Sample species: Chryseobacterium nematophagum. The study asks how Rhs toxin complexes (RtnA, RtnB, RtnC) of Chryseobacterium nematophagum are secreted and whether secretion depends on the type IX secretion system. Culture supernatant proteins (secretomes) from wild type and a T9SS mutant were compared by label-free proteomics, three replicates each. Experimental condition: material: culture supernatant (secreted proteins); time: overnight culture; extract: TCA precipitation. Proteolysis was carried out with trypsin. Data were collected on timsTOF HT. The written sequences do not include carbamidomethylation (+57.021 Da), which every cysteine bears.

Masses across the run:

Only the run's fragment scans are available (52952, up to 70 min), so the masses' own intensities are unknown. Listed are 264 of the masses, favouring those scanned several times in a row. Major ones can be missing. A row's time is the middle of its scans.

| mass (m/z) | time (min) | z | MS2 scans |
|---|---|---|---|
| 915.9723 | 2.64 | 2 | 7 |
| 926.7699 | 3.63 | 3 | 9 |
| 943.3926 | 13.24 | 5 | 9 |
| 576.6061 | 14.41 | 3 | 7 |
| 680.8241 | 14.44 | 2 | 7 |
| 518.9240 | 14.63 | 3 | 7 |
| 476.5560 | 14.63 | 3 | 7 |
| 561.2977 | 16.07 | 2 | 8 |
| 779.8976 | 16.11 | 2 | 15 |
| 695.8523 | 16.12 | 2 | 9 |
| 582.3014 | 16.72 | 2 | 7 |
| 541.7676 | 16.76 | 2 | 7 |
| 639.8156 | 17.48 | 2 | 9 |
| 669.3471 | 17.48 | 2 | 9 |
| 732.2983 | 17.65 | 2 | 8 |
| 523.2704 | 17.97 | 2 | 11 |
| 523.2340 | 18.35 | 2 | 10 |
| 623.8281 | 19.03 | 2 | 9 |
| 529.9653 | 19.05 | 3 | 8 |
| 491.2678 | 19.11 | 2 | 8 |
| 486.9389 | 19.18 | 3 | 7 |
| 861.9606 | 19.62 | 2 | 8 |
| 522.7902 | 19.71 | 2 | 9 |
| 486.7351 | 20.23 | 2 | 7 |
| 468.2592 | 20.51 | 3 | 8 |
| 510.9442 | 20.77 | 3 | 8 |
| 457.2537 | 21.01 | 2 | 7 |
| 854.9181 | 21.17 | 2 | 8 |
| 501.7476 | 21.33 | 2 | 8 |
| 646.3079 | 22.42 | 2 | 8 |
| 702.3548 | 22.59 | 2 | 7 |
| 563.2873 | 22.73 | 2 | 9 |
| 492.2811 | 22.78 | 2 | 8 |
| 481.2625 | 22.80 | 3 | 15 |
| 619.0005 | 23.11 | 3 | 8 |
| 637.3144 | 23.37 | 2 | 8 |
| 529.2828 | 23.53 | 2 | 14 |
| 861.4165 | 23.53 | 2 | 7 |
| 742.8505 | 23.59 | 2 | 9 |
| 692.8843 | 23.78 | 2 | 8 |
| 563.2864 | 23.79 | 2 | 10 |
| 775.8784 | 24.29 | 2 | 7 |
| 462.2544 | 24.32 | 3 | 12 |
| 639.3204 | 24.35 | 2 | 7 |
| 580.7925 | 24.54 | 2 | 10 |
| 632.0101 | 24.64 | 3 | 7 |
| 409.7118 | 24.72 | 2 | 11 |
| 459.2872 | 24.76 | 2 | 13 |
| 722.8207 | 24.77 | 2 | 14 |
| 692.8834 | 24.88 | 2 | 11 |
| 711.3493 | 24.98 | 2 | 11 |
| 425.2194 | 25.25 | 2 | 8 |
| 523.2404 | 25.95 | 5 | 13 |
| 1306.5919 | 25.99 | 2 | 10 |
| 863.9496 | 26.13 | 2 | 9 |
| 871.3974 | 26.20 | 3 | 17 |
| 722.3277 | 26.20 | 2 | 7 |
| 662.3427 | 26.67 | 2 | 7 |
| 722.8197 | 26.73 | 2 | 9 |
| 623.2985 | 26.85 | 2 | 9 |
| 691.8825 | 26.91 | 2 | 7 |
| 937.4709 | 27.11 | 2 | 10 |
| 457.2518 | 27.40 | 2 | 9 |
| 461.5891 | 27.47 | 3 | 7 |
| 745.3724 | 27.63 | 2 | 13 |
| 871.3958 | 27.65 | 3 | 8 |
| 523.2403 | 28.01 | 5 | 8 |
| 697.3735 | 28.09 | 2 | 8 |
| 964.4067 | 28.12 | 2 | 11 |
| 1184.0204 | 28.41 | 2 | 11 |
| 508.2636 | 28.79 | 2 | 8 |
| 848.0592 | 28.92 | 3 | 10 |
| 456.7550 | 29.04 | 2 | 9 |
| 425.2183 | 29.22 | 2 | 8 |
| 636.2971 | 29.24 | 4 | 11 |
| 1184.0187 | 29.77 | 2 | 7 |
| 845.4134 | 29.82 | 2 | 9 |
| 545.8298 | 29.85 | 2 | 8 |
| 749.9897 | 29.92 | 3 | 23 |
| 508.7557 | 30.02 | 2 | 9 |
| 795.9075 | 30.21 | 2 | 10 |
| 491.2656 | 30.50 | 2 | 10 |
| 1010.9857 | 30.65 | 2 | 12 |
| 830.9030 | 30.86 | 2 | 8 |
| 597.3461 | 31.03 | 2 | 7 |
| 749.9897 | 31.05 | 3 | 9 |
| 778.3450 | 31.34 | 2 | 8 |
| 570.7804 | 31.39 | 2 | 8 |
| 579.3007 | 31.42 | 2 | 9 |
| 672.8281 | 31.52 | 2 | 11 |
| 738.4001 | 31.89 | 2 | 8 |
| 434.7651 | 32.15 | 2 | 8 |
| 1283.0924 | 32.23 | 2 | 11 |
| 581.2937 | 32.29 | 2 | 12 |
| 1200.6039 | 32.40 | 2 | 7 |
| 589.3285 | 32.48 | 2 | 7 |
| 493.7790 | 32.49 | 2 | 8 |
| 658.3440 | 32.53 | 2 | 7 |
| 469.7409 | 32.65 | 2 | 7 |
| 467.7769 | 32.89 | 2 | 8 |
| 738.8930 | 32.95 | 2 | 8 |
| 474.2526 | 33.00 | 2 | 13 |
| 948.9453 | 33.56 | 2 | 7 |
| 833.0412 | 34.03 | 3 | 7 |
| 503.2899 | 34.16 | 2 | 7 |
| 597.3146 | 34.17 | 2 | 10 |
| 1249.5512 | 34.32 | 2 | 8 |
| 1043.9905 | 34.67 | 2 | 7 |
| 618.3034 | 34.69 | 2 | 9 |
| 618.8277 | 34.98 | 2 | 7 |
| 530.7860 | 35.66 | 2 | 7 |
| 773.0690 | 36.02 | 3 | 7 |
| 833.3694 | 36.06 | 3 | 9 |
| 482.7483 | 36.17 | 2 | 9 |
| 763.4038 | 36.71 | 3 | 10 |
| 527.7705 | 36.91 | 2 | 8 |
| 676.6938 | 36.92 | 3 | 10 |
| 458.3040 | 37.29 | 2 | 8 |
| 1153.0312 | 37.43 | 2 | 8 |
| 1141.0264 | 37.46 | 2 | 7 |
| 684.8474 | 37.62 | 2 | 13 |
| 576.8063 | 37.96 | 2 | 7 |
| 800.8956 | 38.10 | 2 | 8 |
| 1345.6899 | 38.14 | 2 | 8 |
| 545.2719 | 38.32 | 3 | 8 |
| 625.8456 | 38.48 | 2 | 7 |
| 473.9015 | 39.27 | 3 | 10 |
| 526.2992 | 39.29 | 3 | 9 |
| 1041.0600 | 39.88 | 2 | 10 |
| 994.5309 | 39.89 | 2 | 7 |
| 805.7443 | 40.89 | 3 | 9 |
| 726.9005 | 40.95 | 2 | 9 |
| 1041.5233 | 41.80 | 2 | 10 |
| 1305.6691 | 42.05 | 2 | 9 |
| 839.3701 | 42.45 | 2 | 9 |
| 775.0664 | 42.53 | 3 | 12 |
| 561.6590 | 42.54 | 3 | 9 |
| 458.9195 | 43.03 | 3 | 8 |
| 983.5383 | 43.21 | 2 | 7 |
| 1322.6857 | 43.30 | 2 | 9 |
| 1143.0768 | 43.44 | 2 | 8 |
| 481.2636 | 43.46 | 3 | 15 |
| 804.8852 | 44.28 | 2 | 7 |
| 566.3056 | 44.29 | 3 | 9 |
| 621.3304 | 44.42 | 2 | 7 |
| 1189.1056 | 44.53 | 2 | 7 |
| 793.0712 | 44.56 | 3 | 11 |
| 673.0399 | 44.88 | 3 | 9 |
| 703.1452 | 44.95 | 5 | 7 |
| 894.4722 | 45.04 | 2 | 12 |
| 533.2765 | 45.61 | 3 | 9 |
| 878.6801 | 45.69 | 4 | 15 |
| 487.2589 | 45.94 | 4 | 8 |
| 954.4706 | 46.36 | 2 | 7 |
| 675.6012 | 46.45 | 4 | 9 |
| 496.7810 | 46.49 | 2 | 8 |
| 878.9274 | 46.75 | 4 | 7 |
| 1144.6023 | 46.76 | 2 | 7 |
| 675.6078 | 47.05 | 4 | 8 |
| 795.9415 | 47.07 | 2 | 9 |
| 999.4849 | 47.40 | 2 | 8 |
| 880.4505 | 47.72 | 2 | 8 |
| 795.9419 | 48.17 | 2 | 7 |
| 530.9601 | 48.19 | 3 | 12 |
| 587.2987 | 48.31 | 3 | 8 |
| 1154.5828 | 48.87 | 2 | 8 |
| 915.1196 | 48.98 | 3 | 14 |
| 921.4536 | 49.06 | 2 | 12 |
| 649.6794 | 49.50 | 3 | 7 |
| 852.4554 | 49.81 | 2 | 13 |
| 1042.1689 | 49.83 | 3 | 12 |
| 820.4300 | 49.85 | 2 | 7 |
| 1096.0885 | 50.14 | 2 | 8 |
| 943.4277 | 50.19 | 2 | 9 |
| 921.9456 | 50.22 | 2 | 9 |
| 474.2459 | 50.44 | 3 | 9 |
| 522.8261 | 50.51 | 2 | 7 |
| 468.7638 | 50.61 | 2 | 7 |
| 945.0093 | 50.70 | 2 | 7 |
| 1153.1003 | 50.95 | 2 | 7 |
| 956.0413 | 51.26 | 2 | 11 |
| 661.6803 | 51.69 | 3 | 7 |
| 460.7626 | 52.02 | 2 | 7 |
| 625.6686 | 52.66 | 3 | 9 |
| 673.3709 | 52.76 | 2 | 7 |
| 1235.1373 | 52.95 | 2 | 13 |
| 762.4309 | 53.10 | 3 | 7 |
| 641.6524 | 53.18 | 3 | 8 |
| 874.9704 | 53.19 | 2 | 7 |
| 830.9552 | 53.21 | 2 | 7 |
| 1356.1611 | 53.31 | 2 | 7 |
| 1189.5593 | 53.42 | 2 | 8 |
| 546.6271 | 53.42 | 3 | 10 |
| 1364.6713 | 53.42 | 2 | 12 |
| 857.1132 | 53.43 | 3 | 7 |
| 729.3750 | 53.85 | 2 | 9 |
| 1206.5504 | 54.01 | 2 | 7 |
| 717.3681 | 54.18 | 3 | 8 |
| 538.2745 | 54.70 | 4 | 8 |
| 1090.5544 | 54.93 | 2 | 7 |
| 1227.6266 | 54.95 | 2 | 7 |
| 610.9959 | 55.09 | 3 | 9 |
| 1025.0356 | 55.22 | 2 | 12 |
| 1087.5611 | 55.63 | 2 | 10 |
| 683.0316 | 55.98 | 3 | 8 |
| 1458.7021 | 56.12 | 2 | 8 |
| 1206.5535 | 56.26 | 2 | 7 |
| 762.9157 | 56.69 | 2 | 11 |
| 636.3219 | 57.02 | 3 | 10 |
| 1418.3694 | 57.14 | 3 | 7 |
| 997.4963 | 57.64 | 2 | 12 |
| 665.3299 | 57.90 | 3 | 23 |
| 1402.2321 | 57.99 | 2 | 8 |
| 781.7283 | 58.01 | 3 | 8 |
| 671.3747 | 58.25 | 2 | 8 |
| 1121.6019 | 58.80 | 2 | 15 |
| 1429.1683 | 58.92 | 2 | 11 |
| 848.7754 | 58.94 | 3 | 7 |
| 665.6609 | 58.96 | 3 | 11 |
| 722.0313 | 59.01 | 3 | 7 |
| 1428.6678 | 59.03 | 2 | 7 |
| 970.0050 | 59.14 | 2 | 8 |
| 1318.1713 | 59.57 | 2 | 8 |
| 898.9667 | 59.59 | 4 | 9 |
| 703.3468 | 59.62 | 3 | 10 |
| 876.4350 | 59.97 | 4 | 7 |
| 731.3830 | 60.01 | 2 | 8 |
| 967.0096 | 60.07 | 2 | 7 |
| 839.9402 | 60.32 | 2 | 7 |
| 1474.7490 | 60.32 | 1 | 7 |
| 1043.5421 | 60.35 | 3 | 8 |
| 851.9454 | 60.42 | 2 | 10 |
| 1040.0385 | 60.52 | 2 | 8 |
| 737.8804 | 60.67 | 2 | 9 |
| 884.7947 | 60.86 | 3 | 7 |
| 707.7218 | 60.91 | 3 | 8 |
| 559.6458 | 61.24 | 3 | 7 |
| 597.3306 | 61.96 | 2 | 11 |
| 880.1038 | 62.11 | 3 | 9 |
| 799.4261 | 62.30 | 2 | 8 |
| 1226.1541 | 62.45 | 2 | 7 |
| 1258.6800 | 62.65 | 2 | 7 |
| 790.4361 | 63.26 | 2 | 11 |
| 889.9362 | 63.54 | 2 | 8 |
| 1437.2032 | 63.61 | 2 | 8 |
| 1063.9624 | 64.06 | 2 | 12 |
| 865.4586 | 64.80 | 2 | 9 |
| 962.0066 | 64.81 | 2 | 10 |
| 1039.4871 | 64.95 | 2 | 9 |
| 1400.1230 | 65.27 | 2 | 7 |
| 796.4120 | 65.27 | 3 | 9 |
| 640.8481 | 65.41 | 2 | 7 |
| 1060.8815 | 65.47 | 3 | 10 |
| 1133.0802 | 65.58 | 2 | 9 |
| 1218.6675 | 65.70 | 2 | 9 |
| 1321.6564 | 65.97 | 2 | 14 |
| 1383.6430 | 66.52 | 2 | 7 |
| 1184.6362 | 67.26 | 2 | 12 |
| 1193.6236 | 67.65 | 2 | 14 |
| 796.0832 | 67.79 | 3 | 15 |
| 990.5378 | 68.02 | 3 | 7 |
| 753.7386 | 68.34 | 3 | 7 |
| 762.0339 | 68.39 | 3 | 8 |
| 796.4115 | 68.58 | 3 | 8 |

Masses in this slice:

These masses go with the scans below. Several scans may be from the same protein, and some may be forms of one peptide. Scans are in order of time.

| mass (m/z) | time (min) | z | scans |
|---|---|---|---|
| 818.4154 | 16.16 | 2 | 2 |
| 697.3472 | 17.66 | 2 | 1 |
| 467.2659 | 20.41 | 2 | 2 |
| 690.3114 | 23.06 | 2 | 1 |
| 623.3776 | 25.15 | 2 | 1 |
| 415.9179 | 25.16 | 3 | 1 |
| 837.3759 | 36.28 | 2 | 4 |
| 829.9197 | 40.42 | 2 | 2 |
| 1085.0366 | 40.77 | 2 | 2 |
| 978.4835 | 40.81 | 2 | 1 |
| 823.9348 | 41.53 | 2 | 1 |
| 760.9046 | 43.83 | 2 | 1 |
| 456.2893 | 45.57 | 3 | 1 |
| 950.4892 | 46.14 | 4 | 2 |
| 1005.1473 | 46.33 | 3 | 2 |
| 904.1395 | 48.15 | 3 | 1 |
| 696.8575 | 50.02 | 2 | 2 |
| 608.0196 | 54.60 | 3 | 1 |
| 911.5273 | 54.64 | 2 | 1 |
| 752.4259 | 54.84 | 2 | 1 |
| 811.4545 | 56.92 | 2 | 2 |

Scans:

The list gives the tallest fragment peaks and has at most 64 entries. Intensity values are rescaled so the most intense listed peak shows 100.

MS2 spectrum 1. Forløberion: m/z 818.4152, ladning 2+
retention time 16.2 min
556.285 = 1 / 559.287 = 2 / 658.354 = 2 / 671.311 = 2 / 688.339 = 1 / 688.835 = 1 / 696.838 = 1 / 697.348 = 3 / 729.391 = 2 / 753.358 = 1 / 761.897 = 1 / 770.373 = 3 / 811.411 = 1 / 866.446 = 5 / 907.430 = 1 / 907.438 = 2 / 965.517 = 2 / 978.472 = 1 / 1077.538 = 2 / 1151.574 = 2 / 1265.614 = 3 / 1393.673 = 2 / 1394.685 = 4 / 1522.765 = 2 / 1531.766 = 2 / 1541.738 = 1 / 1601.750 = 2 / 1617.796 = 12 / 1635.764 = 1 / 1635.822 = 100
Possible peptides:
1. NKQNADVHAVSNNPK | 0.99
From: MBL fold metallo-hydrolase (D1632_16035, A0A3M7L8J4)
Peak annotations:
y5: 559.29
y6: 658.35
y7: 729.39
y8: 866.45
y9: 965.52
y11: 1151.57
y12: 1265.61
y13: 1393.67
y13(2+): 697.35
b5: 556.29
b6: 671.31
b7: 770.37
b8: 907.44
b9: 978.47
b10: 1077.54
b13(2+): 696.84
y13-H2O(2+): 688.34
y13-NH3(2+): 688.84
b7-NH3: 753.36
p: 1635.82
y13 13C: 1394.69

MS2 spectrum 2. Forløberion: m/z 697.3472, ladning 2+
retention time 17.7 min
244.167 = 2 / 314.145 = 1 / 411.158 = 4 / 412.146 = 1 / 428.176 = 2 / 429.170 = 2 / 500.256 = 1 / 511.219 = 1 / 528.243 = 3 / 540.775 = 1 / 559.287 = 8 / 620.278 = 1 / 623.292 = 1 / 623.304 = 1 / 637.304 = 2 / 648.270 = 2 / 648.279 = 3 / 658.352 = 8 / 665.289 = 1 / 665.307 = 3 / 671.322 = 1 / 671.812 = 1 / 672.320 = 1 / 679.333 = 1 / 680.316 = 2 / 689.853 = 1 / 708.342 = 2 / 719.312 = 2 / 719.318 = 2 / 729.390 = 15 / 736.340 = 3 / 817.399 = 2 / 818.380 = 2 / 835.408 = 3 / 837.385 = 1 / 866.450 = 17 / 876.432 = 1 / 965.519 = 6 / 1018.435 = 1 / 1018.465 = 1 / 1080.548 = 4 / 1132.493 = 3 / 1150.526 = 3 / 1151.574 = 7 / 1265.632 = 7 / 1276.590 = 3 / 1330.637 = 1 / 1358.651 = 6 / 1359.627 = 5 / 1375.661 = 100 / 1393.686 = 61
Compared with scan 1, the neutral mass is about 242.14 Da lighter. Shared peaks include that scan's y5, y6, y7, y8, y9, y11 and y12. Moved by the same mass: that scan's b5 to 314.15 (b3 here), b6 to 429.17 (b4 here), b7 to 528.24 (b5 here), b8 to 665.31 (b6 here), b9 to 736.34 (b7 here).
Possible peptides:
1. QNADVHAVSNNPK | 0.99
From: MBL fold metallo-hydrolase (D1632_16035, A0A3M7L8J4)
Peak annotations:
y2: 244.17
y5: 559.29
y6: 658.35
y7: 729.39
y8: 866.45
y9: 965.52
y10: 1080.55
y10(2+): 540.78
y11: 1151.57
y12: 1265.63
b3: 314.15
b4: 429.17
b5: 528.24
b6: 665.31
b7: 736.34
b8: 835.41
b11: 1150.53
b4-NH3: 412.15
b5-NH3: 511.22
b6-NH3: 648.27
b7-NH3: 719.31
b8-H2O: 817.40
b8-NH3: 818.38
b10-H2O: 1018.47
a6: 637.30
a7: 708.34
p: 1393.69

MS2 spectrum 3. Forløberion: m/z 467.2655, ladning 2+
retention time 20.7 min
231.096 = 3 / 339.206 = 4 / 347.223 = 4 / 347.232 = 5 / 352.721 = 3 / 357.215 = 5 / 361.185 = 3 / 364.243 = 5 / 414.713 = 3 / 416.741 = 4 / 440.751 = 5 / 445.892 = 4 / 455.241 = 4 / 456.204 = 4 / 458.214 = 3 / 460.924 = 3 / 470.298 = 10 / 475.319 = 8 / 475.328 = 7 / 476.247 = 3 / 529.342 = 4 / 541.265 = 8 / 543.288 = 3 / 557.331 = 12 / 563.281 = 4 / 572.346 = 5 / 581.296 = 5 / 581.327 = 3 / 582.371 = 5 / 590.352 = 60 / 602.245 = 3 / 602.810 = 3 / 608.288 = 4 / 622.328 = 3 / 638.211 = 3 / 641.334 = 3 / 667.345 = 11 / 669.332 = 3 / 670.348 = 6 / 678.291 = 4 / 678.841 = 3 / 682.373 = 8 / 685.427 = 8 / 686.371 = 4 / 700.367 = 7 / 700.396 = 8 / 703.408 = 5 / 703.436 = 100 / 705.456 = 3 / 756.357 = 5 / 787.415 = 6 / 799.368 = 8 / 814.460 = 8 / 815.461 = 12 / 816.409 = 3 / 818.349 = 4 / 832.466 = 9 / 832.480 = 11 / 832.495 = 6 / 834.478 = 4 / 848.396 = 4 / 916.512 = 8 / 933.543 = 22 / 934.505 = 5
Possible peptides:
1. TEIDKLSK | 0.99
From: TlpA family protein disulfide reductase (D1632_04710, A0A3M7LEG8)
Peak annotations:
y3: 347.23
y4: 475.33
y5: 590.35
y6: 703.44
y7: 832.48
y7(2+): 416.74
b2: 231.10
b6: 700.40
b7: 787.42
y5-H2O: 572.35
y6-H2O: 685.43
y7-H2O: 814.46
y7-NH3: 815.46
b6-H2O: 682.37
IDK internal: 357.22
IDKL internal: 470.30

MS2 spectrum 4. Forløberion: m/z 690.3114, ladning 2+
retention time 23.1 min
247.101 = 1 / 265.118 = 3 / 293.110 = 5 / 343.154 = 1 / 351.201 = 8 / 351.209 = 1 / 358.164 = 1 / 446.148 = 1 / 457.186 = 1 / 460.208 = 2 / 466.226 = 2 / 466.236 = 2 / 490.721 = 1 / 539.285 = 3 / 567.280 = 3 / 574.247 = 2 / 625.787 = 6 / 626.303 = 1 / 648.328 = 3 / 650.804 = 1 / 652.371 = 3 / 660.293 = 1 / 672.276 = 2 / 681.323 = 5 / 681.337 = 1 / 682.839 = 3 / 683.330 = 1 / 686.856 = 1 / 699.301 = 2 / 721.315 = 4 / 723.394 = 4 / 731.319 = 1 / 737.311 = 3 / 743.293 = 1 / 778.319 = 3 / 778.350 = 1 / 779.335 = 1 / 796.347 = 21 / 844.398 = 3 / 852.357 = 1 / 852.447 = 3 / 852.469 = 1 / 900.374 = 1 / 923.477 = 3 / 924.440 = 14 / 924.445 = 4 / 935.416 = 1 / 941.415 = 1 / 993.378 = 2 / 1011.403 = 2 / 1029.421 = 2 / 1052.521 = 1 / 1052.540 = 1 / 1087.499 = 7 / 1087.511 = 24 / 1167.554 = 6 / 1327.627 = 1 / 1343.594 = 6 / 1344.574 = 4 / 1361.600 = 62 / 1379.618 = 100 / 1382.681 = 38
Possible peptides:
1. EYYKDNTDFGK | 0.99
From: TlpA family protein disulfide reductase (D1632_04710, A0A3M7LEG8)
Peak annotations:
y3: 351.20
y4: 466.23
y5: 567.28
y6: 681.32
y7: 796.35
y8: 924.44
y9: 1087.51
y10(2+): 625.79
b2: 293.11
b5: 699.30
b8: 1029.42
y7-H2O: 778.35
y7-NH3: 779.34
b8-H2O: 1011.40
a2: 265.12
p: 1379.62

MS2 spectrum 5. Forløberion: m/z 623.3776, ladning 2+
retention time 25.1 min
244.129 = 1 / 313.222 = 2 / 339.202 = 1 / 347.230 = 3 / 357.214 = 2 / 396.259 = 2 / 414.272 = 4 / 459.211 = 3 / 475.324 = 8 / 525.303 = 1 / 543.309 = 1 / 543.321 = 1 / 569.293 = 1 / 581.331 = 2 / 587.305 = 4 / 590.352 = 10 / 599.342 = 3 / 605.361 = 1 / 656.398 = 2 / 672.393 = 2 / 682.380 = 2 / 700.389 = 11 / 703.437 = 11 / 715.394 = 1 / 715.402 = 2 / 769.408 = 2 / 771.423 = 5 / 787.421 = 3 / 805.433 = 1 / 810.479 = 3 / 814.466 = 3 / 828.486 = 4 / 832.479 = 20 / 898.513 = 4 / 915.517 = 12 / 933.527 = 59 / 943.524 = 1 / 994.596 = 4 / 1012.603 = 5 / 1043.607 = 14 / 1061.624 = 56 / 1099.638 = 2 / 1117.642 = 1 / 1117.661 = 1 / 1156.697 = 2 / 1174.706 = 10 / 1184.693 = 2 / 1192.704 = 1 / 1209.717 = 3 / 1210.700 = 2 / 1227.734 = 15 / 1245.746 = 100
Against scan 3, the neutral mass is about 312.22 Da heavier. Recurring here: scan 3's y3, y4, y5, y6 and y7. Moved by the same mass: that scan's b2 to 543.31 (b5 here), b6 to 1012.60 (b9 here), b7 to 1099.64 (b10 here).
Possible peptides:
1. ALKTEIDKLSK | 0.99
From: TlpA family protein disulfide reductase (D1632_04710, A0A3M7LEG8)
Peak annotations:
y3: 347.23
y4: 475.32
y5: 590.35
y6: 703.44
y7: 832.48
y8: 933.53
y9: 1061.62
y10: 1174.71
b3: 313.22
b4: 414.27
b5: 543.31
b6: 656.40
b7: 771.42
b9: 1012.60
b10: 1099.64
y7-H2O: 814.47
y8-H2O: 915.52
y9-H2O: 1043.61
y10-H2O: 1156.70
b4-H2O: 396.26
b5-H2O: 525.30
b9-H2O: 994.60
p: 1245.75
DK internal: 244.13
IDK internal: 357.21
TEID internal: 459.21

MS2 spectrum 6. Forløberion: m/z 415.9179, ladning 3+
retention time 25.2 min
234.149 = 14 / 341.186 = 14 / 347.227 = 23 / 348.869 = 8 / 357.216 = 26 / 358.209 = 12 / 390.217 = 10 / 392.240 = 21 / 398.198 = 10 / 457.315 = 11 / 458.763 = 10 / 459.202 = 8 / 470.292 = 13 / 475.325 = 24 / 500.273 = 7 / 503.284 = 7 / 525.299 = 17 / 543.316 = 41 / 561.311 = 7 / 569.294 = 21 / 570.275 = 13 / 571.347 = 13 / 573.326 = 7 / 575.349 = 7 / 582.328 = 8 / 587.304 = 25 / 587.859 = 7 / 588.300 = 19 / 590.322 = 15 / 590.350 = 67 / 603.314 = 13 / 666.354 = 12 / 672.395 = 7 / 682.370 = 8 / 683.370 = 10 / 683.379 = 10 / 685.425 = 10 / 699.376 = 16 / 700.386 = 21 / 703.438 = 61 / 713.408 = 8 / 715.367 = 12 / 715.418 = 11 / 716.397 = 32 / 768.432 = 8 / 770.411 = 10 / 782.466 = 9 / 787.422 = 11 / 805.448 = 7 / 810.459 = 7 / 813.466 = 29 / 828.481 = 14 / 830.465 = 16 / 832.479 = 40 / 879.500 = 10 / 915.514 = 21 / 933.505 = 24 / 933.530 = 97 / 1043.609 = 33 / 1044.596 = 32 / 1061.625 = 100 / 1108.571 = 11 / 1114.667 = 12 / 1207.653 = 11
Same neutral mass as scan 5, in a different charge state and at about the same time. Shared peaks include scan 5's b5, y3, y4, y5, y6, y7, y8 and y9.
Possible peptides:
1. ALKTEIDKLSK | 0.99
From: TlpA family protein disulfide reductase (D1632_04710, A0A3M7LEG8)
Peak annotations:
y2: 234.15
y3: 347.23
y4: 475.33
y5: 590.35
y6: 703.44
y7: 832.48
y8: 933.53
y9: 1061.63
y10(2+): 587.86
y10(3+): 392.24
b5: 543.32
y4-H2O: 457.32
y5-NH3: 573.33
y6-H2O: 685.43
y8-H2O: 915.51
y9-H2O: 1043.61
y9-NH3: 1044.60
IDK internal: 357.22

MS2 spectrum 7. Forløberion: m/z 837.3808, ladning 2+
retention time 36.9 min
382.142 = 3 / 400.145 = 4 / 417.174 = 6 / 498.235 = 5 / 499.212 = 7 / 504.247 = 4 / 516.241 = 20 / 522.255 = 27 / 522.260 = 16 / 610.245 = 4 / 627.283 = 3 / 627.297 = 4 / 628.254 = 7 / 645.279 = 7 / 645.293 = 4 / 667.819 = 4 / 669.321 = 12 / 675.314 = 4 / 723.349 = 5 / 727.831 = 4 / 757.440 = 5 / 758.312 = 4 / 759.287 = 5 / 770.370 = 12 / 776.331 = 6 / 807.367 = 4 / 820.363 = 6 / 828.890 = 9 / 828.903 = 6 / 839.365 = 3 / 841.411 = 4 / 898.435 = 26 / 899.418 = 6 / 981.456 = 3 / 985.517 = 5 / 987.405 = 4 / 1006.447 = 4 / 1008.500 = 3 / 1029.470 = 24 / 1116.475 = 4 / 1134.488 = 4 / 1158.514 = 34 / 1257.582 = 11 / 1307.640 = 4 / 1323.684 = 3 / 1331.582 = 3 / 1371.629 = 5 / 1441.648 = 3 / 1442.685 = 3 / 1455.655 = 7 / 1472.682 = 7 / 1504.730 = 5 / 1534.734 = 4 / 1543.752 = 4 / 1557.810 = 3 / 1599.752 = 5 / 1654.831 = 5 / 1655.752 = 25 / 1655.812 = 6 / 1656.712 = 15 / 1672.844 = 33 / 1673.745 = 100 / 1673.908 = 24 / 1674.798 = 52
Possible peptides:
1. SNTNVEMGATFPDYK | 0.99
From: TlpA family protein disulfide reductase (D1632_04710, A0A3M7LEG8)
Peak annotations:
y4: 522.26
y5: 669.32
y6: 770.37
y7: 841.41
y8: 898.44
y9: 1029.47
y10: 1158.51
y11: 1257.58
y12: 1371.63
y13: 1472.68
b4: 417.17
b5: 516.24
b6: 645.28
b7: 776.33
y4-H2O: 504.25
y13-NH3: 1455.66
y13-H2O(2+): 727.83
b4-NH3: 400.15
b5-H2O: 498.24
b5-NH3: 499.21
b6-H2O: 627.28
b6-NH3: 628.25
b7-H2O: 758.31
b7-NH3: 759.29
b10-H2O: 987.41
b11-H2O: 1134.49
p: 1673.75

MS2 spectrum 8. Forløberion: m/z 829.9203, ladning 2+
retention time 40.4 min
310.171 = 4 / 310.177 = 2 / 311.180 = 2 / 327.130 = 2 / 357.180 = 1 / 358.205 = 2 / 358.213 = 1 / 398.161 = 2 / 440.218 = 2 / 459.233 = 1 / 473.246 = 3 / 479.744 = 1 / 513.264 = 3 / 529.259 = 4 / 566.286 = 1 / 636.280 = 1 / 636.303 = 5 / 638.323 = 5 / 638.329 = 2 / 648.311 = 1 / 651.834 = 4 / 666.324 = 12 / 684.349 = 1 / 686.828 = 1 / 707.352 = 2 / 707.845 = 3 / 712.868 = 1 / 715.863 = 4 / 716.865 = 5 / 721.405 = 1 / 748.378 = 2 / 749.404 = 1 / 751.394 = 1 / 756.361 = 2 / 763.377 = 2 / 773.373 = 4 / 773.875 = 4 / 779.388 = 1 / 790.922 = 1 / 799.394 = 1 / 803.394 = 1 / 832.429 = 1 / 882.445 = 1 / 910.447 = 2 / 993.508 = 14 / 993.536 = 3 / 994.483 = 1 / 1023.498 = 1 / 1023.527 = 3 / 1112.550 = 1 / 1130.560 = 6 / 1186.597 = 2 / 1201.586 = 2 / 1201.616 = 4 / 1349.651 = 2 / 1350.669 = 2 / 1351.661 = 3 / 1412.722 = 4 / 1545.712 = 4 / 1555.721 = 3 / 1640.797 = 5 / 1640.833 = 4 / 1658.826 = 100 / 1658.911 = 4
Possible peptides:
1. IDQTAHPFIYYYK | 0.99
From: TlpA family protein disulfide reductase (D1632_04710, A0A3M7LEG8)
Peak annotations:
y2: 310.18
y3: 473.25
y4: 636.30
y7: 993.51
y8: 1130.56
y9: 1201.62
y10(2+): 651.83
y11(2+): 715.86
y12: 1545.71
y12(2+): 773.37
b3: 357.18
b5: 529.26
b6: 666.32
b7: 763.38
b8: 910.45
b9: 1023.53
b10: 1186.60
b11: 1349.65
y11-H2O: 1412.72
y11-NH3(2+): 707.35
b4-H2O: 440.22
b6-H2O: 648.31
a6: 638.33
a8: 882.45
p: 1658.83
PFI internal: 358.21
y12(2+) 13C: 773.88

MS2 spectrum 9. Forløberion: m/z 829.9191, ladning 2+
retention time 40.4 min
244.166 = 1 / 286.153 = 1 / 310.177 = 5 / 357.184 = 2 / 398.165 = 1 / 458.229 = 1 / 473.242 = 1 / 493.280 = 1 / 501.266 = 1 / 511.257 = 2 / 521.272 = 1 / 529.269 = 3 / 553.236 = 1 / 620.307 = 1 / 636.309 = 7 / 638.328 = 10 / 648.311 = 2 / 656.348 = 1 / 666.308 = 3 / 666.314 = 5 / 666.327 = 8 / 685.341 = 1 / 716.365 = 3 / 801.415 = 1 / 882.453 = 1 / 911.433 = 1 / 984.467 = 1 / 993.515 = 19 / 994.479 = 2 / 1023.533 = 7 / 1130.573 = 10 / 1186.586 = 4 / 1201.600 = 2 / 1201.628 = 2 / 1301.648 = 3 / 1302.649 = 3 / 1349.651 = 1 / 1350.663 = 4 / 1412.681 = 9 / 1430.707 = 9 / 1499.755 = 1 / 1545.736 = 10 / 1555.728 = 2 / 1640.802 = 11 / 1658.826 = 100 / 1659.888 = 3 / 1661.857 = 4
Same precursor as scan 8 and at about the same time. Recurring here: scan 8's b11, y2, y3, y4, y7, y8, y9 and y12.
Possible peptides:
1. IDQTAHPFIYYYK | 0.99
From: TlpA family protein disulfide reductase (D1632_04710, A0A3M7LEG8)
Peak annotations:
y2: 310.18
y3: 473.24
y4: 636.31
y7: 993.52
y8: 1130.57
y9: 1201.60
y10: 1302.65
y11: 1430.71
y12: 1545.74
b4: 458.23
b5: 529.27
b6: 666.31
b9: 1023.53
b10: 1186.59
b11: 1349.65
y11-H2O: 1412.68
b5-H2O: 511.26
b6-H2O: 648.31
b11-H2O(2+): 666.33
a5: 501.27
a6: 638.33
p: 1658.83

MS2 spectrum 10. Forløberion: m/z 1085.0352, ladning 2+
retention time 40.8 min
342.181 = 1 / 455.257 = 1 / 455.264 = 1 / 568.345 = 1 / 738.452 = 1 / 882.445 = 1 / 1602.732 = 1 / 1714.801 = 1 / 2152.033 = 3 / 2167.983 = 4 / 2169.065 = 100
Possible peptides:
1. NVQIIGLSMDTDKNSYTNR | 0.90
From: TlpA family protein disulfide reductase (D1632_04710, A0A3M7LEG8)
Peak annotations:
y7: 882.45
y15: 1714.80
b3: 342.18
b4: 455.26
b5: 568.35
b7: 738.45
p: 2169.07

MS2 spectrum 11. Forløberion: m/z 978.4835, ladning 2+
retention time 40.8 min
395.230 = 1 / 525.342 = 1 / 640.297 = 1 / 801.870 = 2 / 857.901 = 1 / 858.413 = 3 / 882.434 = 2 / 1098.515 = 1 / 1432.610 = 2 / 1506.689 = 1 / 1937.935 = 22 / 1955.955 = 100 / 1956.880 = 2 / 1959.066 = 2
Possible peptides:
1. QIIGLSMDTDKNSYTNR | 0.90
From: TlpA family protein disulfide reductase (D1632_04710, A0A3M7LEG8)
Peak annotations:
y5: 640.30
y7: 882.43
y9: 1098.52
y15(2+): 857.90
b5: 525.34
b4-NH3: 395.23

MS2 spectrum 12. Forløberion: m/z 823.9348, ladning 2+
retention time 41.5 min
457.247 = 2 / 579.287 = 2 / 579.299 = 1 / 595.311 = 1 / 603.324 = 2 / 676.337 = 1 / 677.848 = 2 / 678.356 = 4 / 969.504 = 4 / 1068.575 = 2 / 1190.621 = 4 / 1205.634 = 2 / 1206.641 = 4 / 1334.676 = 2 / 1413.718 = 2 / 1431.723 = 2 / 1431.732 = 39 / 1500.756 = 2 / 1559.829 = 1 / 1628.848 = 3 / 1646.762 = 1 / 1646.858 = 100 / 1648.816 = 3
Possible peptides:
1. SKPEHVGNVLEYFK | 0.99
From: TlpA family protein disulfide reductase (D1632_04710, A0A3M7LEG8)
Peak annotations:
y3: 457.25
y8: 969.50
y9: 1068.58
y10: 1205.63
y10(2+): 603.32
y11: 1334.68
y12: 1431.72
y13: 1559.83
b5: 579.29
b6: 678.36
b11: 1190.62
b13: 1500.76
y12-H2O: 1413.72
p: 1646.86

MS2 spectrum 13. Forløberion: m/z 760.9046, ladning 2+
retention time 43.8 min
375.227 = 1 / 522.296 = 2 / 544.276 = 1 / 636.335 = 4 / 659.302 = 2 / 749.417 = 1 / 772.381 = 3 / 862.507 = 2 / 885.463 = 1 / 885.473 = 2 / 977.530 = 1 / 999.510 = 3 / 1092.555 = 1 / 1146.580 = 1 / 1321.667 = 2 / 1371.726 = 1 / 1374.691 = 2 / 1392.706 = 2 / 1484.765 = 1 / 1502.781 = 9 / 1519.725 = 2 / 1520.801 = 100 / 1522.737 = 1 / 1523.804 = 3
Possible peptides:
1. KATQDDLINFLDK | 0.99
From: TlpA family protein disulfide reductase (D1632_04710, A0A3M7LEG8)
Peak annotations:
y3: 375.23
y4: 522.30
y5: 636.34
y6: 749.42
y7: 862.51
y8: 977.53
y9: 1092.56
y11: 1321.67
y12: 1392.71
b5: 544.28
b6: 659.30
b7: 772.38
b8: 885.46
b9: 999.51
b10: 1146.58
b12: 1374.69
p: 1520.80

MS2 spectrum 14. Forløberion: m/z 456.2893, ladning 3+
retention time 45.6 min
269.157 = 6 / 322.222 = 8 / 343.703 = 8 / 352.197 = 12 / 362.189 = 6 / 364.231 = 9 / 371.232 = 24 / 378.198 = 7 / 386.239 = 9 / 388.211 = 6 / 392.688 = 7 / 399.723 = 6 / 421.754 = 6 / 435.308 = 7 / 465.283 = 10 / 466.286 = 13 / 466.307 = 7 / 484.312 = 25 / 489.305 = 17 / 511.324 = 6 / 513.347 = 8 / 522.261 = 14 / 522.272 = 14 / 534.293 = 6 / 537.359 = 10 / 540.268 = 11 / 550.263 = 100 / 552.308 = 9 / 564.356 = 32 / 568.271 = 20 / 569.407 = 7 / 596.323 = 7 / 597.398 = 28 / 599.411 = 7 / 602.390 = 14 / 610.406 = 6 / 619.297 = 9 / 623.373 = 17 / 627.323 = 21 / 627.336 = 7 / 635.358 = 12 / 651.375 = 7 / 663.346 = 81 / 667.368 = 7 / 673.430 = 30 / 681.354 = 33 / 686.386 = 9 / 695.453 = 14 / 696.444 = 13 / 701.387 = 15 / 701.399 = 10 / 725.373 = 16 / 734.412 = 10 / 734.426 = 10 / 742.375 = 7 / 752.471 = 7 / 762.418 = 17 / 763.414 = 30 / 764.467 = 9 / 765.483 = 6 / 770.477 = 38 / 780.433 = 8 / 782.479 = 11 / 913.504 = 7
Possible peptides:
1. KELILPALTQIK | 0.90
From: TlpA family protein disulfide reductase (D1632_04710, A0A3M7LEG8)
Peak annotations:
y4: 489.31
y5: 602.39
y6: 673.43
y7: 770.48
b3: 371.23
b4: 484.31
b5: 597.40
b7: 765.48
y7-H2O: 752.47
b4-H2O: 466.31
a5: 569.41

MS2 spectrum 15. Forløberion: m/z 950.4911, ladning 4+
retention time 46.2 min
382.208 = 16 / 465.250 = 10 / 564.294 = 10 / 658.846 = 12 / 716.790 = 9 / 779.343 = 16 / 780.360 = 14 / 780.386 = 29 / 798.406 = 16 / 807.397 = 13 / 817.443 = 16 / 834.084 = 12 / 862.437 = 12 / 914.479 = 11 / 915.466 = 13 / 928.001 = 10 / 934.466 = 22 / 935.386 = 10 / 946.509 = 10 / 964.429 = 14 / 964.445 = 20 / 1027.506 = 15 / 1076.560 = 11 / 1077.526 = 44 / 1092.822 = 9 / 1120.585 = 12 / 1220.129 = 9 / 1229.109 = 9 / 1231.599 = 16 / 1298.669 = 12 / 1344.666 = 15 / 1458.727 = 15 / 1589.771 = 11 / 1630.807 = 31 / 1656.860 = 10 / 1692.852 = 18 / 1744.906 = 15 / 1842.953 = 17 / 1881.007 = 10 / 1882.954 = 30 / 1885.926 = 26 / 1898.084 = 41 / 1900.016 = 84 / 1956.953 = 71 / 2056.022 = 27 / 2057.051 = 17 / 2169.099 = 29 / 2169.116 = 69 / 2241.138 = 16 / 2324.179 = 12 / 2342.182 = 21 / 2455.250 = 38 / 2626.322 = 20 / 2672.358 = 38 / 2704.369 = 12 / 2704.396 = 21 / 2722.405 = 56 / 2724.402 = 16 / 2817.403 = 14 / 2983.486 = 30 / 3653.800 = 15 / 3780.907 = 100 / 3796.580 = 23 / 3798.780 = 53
Possible peptides:
1. TFDSDREILPGINTALVAGHTPGHTAYFLENGKEK | 0.90
From: MBL fold metallo-hydrolase (D1632_16035, A0A3M7L8J4)
Peak annotations:
y7: 817.44
y9(2+): 564.29
y17: 1885.93
y18: 1956.95
y19: 2056.02
y20: 2169.12
y21(2+): 1120.59
y23: 2455.25
y26: 2722.41
b8: 964.43
b9: 1077.53
b11: 1231.60
b12: 1344.67
b13: 1458.73
b14(2+): 780.39
b15: 1630.81
b17: 1842.95
b24(3+): 834.08
b26: 2672.36
y8-H2O: 946.51
y17-H2O(2+): 934.47
y20-NH3(2+): 1076.56
y22-NH3: 2324.18
y26-H2O: 2704.40
b15-NH3(2+): 807.40
b27-H2O: 2817.40
PGIN internal: 382.21

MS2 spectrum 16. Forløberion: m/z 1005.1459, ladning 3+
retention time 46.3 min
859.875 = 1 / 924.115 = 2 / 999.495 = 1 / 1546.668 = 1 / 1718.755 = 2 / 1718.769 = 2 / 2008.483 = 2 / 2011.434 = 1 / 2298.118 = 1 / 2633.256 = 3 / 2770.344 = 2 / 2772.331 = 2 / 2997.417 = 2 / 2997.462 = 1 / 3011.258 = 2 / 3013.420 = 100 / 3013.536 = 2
Possible peptides:
1. GWHSSYVDTYNVHATPTYFILDANNK | 0.60
From: TlpA family protein disulfide reductase (D1632_04710, A0A3M7LEG8), if the peptide is right
Peak annotations:
y23: 2633.26
y24(3+): 924.12
b13: 1546.67
b15: 1718.76
b15(2+): 859.88
p: 3013.42

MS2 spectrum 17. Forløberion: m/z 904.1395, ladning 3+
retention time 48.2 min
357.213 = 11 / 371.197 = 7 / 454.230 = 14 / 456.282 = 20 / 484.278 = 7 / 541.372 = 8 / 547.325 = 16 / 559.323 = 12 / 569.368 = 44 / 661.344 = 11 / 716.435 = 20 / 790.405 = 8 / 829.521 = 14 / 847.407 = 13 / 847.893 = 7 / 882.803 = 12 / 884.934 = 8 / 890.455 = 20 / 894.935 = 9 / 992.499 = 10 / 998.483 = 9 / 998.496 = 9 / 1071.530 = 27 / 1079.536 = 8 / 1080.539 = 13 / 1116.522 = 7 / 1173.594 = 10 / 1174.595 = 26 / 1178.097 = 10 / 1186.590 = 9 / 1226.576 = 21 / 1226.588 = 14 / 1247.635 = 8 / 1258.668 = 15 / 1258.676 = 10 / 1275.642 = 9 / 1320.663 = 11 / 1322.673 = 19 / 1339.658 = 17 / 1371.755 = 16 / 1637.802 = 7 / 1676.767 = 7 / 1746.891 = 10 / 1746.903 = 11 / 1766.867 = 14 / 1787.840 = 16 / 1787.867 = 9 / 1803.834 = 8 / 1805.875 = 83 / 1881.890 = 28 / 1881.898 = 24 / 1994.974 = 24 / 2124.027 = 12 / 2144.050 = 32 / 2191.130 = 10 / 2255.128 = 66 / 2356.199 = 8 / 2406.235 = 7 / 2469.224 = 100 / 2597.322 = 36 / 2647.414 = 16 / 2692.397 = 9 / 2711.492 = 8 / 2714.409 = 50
Possible peptides:
1. IKDVIFLDEANILM[+15.9949]STTQDGSQKK | 0.99
From: TlpA family protein disulfide reductase (D1632_04710, A0A3M7LEG8)
Peak annotations:
y5: 547.33
y7: 790.41
y9: 992.50
y10: 1079.54
y11: 1226.58
y12: 1339.66
y15: 1637.80
y16: 1766.87
y17: 1881.89
y18: 1994.97
y19(2+): 1071.53
y20: 2255.13
y22: 2469.22
y23: 2597.32
b3: 357.21
b4: 456.28
b5: 569.37
b6: 716.44
b7: 829.52
b11: 1258.67
b12: 1371.76
y19-H2O: 2124.03
y20-CH4SO: 2191.13
y22-NH3(2+): 1226.59
a5: 541.37
p-CH4SO(3+): 882.80

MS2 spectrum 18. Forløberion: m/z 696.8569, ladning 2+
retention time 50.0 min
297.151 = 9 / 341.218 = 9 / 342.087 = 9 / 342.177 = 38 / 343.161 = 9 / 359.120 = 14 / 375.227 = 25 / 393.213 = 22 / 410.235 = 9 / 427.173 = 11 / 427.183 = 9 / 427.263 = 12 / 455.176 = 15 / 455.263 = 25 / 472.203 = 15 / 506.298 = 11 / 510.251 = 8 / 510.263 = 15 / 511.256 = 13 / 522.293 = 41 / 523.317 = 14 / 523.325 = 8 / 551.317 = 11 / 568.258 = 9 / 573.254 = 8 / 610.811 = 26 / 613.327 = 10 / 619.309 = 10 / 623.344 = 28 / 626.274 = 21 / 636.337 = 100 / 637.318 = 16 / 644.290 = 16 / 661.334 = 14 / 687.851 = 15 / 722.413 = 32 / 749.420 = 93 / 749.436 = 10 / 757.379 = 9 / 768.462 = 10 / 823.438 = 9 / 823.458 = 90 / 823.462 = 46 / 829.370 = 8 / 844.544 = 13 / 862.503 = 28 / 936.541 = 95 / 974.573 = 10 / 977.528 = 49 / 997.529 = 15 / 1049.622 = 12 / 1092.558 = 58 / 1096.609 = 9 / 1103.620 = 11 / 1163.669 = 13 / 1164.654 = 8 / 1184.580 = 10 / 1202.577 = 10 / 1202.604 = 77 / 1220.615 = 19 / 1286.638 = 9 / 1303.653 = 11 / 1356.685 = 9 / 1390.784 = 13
Against scan 13, this peptide measures about 128.10 Da lighter. The peaks in common include scan 13's y3, y4, y5, y6, y7, y8 and y9. Shifted by that mass: that scan's b7 to 644.29 (b6 here), b8 to 757.38 (b7 here).
Possible peptides:
1. ATQDDLINFLDK | 0.99
From: TlpA family protein disulfide reductase (D1632_04710, A0A3M7LEG8)
Peak annotations:
y3: 375.23
y4: 522.29
y5: 636.34
y6: 749.42
y7: 862.50
y8: 977.53
y9: 1092.56
y10: 1220.62
y10(2+): 610.81
y11(2+): 661.33
b6: 644.29
b7: 757.38
y5-NH3: 619.31
y10-H2O: 1202.60
y11-H2O: 1303.65
b6-H2O: 626.27
p-H2O(2+): 687.85
LIN internal: 341.22
QDD internal: 359.12
QDDL internal: 472.20
Probable co-eluting peptide: LNNLITVIYAEK (2+, m/z 695.90): b3 342.18, b4 455.26, y5 623.34, y6 722.41, b7 768.46, y7 823.46, y8 936.54, y9 1049.62, y10 1163.67

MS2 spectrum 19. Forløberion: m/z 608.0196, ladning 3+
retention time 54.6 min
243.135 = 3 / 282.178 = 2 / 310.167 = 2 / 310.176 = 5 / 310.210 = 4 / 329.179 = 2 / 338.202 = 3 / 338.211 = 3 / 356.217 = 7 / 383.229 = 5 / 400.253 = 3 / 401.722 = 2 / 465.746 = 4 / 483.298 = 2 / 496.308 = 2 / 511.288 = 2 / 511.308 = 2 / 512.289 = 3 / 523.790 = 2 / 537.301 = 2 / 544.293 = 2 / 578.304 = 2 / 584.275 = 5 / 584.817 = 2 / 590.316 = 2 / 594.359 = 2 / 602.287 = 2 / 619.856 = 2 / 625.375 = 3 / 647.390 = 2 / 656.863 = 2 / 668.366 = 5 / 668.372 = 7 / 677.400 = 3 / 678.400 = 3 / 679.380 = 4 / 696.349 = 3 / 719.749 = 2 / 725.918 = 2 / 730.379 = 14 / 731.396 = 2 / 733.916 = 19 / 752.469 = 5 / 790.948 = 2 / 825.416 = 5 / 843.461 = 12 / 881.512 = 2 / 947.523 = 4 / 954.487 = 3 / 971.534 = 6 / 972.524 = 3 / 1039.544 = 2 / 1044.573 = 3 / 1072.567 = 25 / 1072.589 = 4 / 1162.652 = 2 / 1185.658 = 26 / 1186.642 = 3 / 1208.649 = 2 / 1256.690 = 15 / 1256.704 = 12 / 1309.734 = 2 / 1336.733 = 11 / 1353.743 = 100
Possible peptides:
1. ELILPALTQIKEYYK | 0.99
From: TlpA family protein disulfide reductase (D1632_04710, A0A3M7LEG8)
Peak annotations:
y2: 310.18
y4: 602.29
y5: 730.38
y6: 843.46
y7: 971.53
y8: 1072.57
y9: 1185.66
y10: 1256.69
y11: 1353.74
y12(2+): 733.92
b2: 243.14
b3: 356.22
y4-H2O: 584.28
y7-NH3: 954.49
y9-NH3(2+): 584.82
y11-NH3: 1336.73
y11-H2O(2+): 668.37
b3-H2O: 338.21
PALT internal: 383.23
PALTQ internal: 511.29

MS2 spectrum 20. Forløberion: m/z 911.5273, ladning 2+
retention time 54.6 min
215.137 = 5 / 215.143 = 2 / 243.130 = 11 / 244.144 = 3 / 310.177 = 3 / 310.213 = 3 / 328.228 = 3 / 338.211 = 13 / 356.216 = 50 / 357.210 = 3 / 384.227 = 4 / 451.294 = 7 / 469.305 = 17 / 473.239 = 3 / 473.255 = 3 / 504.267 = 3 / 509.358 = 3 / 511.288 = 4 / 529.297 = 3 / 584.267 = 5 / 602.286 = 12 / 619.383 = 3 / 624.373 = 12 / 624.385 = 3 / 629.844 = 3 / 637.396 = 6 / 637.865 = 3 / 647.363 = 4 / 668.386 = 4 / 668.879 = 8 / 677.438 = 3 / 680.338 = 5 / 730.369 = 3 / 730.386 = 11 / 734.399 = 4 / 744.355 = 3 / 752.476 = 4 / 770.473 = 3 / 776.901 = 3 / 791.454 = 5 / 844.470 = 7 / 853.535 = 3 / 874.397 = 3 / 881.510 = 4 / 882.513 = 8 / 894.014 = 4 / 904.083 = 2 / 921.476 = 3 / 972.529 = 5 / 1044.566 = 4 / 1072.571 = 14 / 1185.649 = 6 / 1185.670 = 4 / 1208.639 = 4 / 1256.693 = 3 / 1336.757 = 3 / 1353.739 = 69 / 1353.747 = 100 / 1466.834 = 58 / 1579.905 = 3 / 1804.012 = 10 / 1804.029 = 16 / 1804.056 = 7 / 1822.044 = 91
The same neutral mass as scan 19, at another charge and at about the same time. Shared peaks include scan 19's b3, y2, y4, y5, y8, y9, y10 and y11.
Possible peptides:
1. ELILPALTQIKEYYK | 0.99
From: TlpA family protein disulfide reductase (D1632_04710, A0A3M7LEG8)
Peak annotations:
y2: 310.18
y3: 473.24
y4: 602.29
y5: 730.37
y8: 1072.57
y9: 1185.65
y10: 1256.69
y11: 1353.74
y12: 1466.83
y13: 1579.91
b2: 243.13
b3: 356.22
b4: 469.31
b6: 637.40
y4-H2O: 584.27
b3-H2O: 338.21
b4-H2O: 451.29
b6-H2O: 619.38
a2: 215.14
a3: 328.23
p: 1822.04
PALTQ internal: 511.29
PALTQI internal: 624.37

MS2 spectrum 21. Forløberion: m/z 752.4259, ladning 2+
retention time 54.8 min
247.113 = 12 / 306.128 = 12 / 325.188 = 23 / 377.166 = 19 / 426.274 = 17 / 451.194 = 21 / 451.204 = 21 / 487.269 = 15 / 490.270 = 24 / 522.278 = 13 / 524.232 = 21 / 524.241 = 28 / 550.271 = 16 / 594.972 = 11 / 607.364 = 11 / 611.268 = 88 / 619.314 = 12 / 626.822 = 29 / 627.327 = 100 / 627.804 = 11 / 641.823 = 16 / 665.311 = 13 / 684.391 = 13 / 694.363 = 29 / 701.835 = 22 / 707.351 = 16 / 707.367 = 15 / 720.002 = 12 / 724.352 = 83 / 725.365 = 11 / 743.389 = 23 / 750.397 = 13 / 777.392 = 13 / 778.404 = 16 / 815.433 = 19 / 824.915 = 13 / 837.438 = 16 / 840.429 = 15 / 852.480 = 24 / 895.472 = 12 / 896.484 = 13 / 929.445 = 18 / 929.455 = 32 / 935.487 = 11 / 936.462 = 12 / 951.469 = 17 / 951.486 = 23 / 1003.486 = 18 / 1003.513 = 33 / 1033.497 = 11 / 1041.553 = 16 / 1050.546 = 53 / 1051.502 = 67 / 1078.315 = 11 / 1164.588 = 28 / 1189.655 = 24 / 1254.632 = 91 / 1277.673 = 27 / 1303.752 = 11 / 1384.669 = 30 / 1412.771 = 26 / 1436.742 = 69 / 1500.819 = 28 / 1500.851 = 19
Possible peptides:
1. IILIDTGAGELFGGK | 0.90
From: MBL fold metallo-hydrolase (D1632_16035, A0A3M7L8J4)
Peak annotations:
y7: 707.37
y8: 778.40
y10: 936.46
y11: 1051.50
y12: 1164.59
y13: 1277.67
y11-H2O: 1033.50
Probable co-eluting peptide: VM[+15.9949]GFVNILSFDDK (2+, m/z 750.88): y3 377.17, y4 524.23, y5 611.27, y6 724.35, b7 777.39, y8 951.47, y9 1050.55, y11 1254.63

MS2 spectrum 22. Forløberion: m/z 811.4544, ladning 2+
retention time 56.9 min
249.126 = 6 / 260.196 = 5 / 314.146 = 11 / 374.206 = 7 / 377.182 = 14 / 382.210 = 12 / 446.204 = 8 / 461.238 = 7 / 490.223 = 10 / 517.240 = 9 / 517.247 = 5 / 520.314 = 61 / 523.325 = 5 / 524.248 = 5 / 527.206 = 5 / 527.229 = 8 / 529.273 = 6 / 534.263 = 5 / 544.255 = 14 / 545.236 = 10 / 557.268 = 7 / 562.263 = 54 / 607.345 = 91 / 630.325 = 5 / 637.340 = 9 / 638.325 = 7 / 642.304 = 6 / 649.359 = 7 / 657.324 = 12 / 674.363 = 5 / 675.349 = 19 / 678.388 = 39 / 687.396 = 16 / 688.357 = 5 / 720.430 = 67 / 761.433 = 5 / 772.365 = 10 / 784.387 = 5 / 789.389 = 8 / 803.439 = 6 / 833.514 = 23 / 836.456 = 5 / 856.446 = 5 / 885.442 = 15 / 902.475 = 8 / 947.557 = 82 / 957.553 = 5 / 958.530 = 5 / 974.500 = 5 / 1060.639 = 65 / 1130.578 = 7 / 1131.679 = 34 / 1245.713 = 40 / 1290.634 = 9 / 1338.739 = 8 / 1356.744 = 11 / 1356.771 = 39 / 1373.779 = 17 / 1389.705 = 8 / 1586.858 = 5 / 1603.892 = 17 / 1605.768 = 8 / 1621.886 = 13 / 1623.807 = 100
Possible peptides:
1. TFQNAINILSPYIK | 0.99
From: MBL fold metallo-hydrolase (D1632_16035, A0A3M7L8J4)
Peak annotations:
y2: 260.20
y4: 520.31
y5: 607.35
y6: 720.43
y7: 833.51
y8: 947.56
y9: 1060.64
y10: 1131.68
y11: 1245.71
y12: 1373.78
y12(2+): 687.40
b2: 249.13
b3: 377.18
b5: 562.26
b6: 675.35
b7: 789.39
b8: 902.48
y12-NH3: 1356.74
y12-H2O(2+): 678.39
b5-H2O: 544.26
b5-NH3: 545.24
b7-NH3: 772.37
b8-NH3: 885.44
QNA internal: 314.15
PYI internal: 374.21
LSPY internal: 461.24

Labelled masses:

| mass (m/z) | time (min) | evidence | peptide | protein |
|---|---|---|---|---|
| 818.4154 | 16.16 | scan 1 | NKQNADVHAVSNNPK | MBL fold metallo-hydrolase (A0A3M7L8J4) |
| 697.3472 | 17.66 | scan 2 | QNADVHAVSNNPK | MBL fold metallo-hydrolase (A0A3M7L8J4) |
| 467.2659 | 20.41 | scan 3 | TEIDKLSK | TlpA family protein disulfide reductase (A0A3M7LEG8) |
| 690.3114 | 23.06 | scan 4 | EYYKDNTDFGK | TlpA family protein disulfide reductase (A0A3M7LEG8) |
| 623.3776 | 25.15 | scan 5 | ALKTEIDKLSK | TlpA family protein disulfide reductase (A0A3M7LEG8) |
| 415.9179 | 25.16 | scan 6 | ALKTEIDKLSK | TlpA family protein disulfide reductase (A0A3M7LEG8) |
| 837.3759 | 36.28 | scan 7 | SNTNVEMGATFPDYK | TlpA family protein disulfide reductase (A0A3M7LEG8) |
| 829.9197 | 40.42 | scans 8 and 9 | IDQTAHPFIYYYK | TlpA family protein disulfide reductase (A0A3M7LEG8) |
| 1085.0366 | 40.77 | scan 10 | NVQIIGLSMDTDKNSYTNR | TlpA family protein disulfide reductase (A0A3M7LEG8) |
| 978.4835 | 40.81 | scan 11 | QIIGLSMDTDKNSYTNR | TlpA family protein disulfide reductase (A0A3M7LEG8) |
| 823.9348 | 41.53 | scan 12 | SKPEHVGNVLEYFK | TlpA family protein disulfide reductase (A0A3M7LEG8) |
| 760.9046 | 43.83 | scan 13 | KATQDDLINFLDK | TlpA family protein disulfide reductase (A0A3M7LEG8) |
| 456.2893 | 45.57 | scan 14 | KELILPALTQIK | TlpA family protein disulfide reductase (A0A3M7LEG8) |
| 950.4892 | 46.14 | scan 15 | TFDSDREILPGINTALVAGHTPGHTAYFLENGKEK | MBL fold metallo-hydrolase (A0A3M7L8J4) |
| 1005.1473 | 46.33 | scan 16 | GWHSSYVDTYNVHATPTYFILDANNK (uncertain) | TlpA family protein disulfide reductase (A0A3M7LEG8), if the peptide is right |
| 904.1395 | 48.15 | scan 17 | IKDVIFLDEANILM[+15.9949]STTQDGSQKK | TlpA family protein disulfide reductase (A0A3M7LEG8) |
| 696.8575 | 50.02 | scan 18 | ATQDDLINFLDK | TlpA family protein disulfide reductase (A0A3M7LEG8) |
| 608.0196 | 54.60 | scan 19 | ELILPALTQIKEYYK | TlpA family protein disulfide reductase (A0A3M7LEG8) |
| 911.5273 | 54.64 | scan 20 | ELILPALTQIKEYYK | TlpA family protein disulfide reductase (A0A3M7LEG8) |
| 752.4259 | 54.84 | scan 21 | IILIDTGAGELFGGK | MBL fold metallo-hydrolase (A0A3M7L8J4) |
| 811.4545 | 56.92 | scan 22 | TFQNAINILSPYIK | MBL fold metallo-hydrolase (A0A3M7L8J4) |

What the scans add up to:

- Scans 1, 2, 15, 21 and 22: 5 peptides of MBL fold metallo-hydrolase (D1632_16035, A0A3M7L8J4). These scans cover residues 96-110, 173-201 and 207-241 of its 324 residues.
- Scans 3, 4, 5, 6, 7, 8, 9, 10, 11, 12, 13, 14, 17, 18, 19 and 20: 13 peptides of TlpA family protein disulfide reductase (D1632_04710, A0A3M7LEG8). These scans cover residues 101-157, 162-174, 188-200, 289-303, 353-371 and 413-426 of its 428 residues. Scan 16 may belong here too.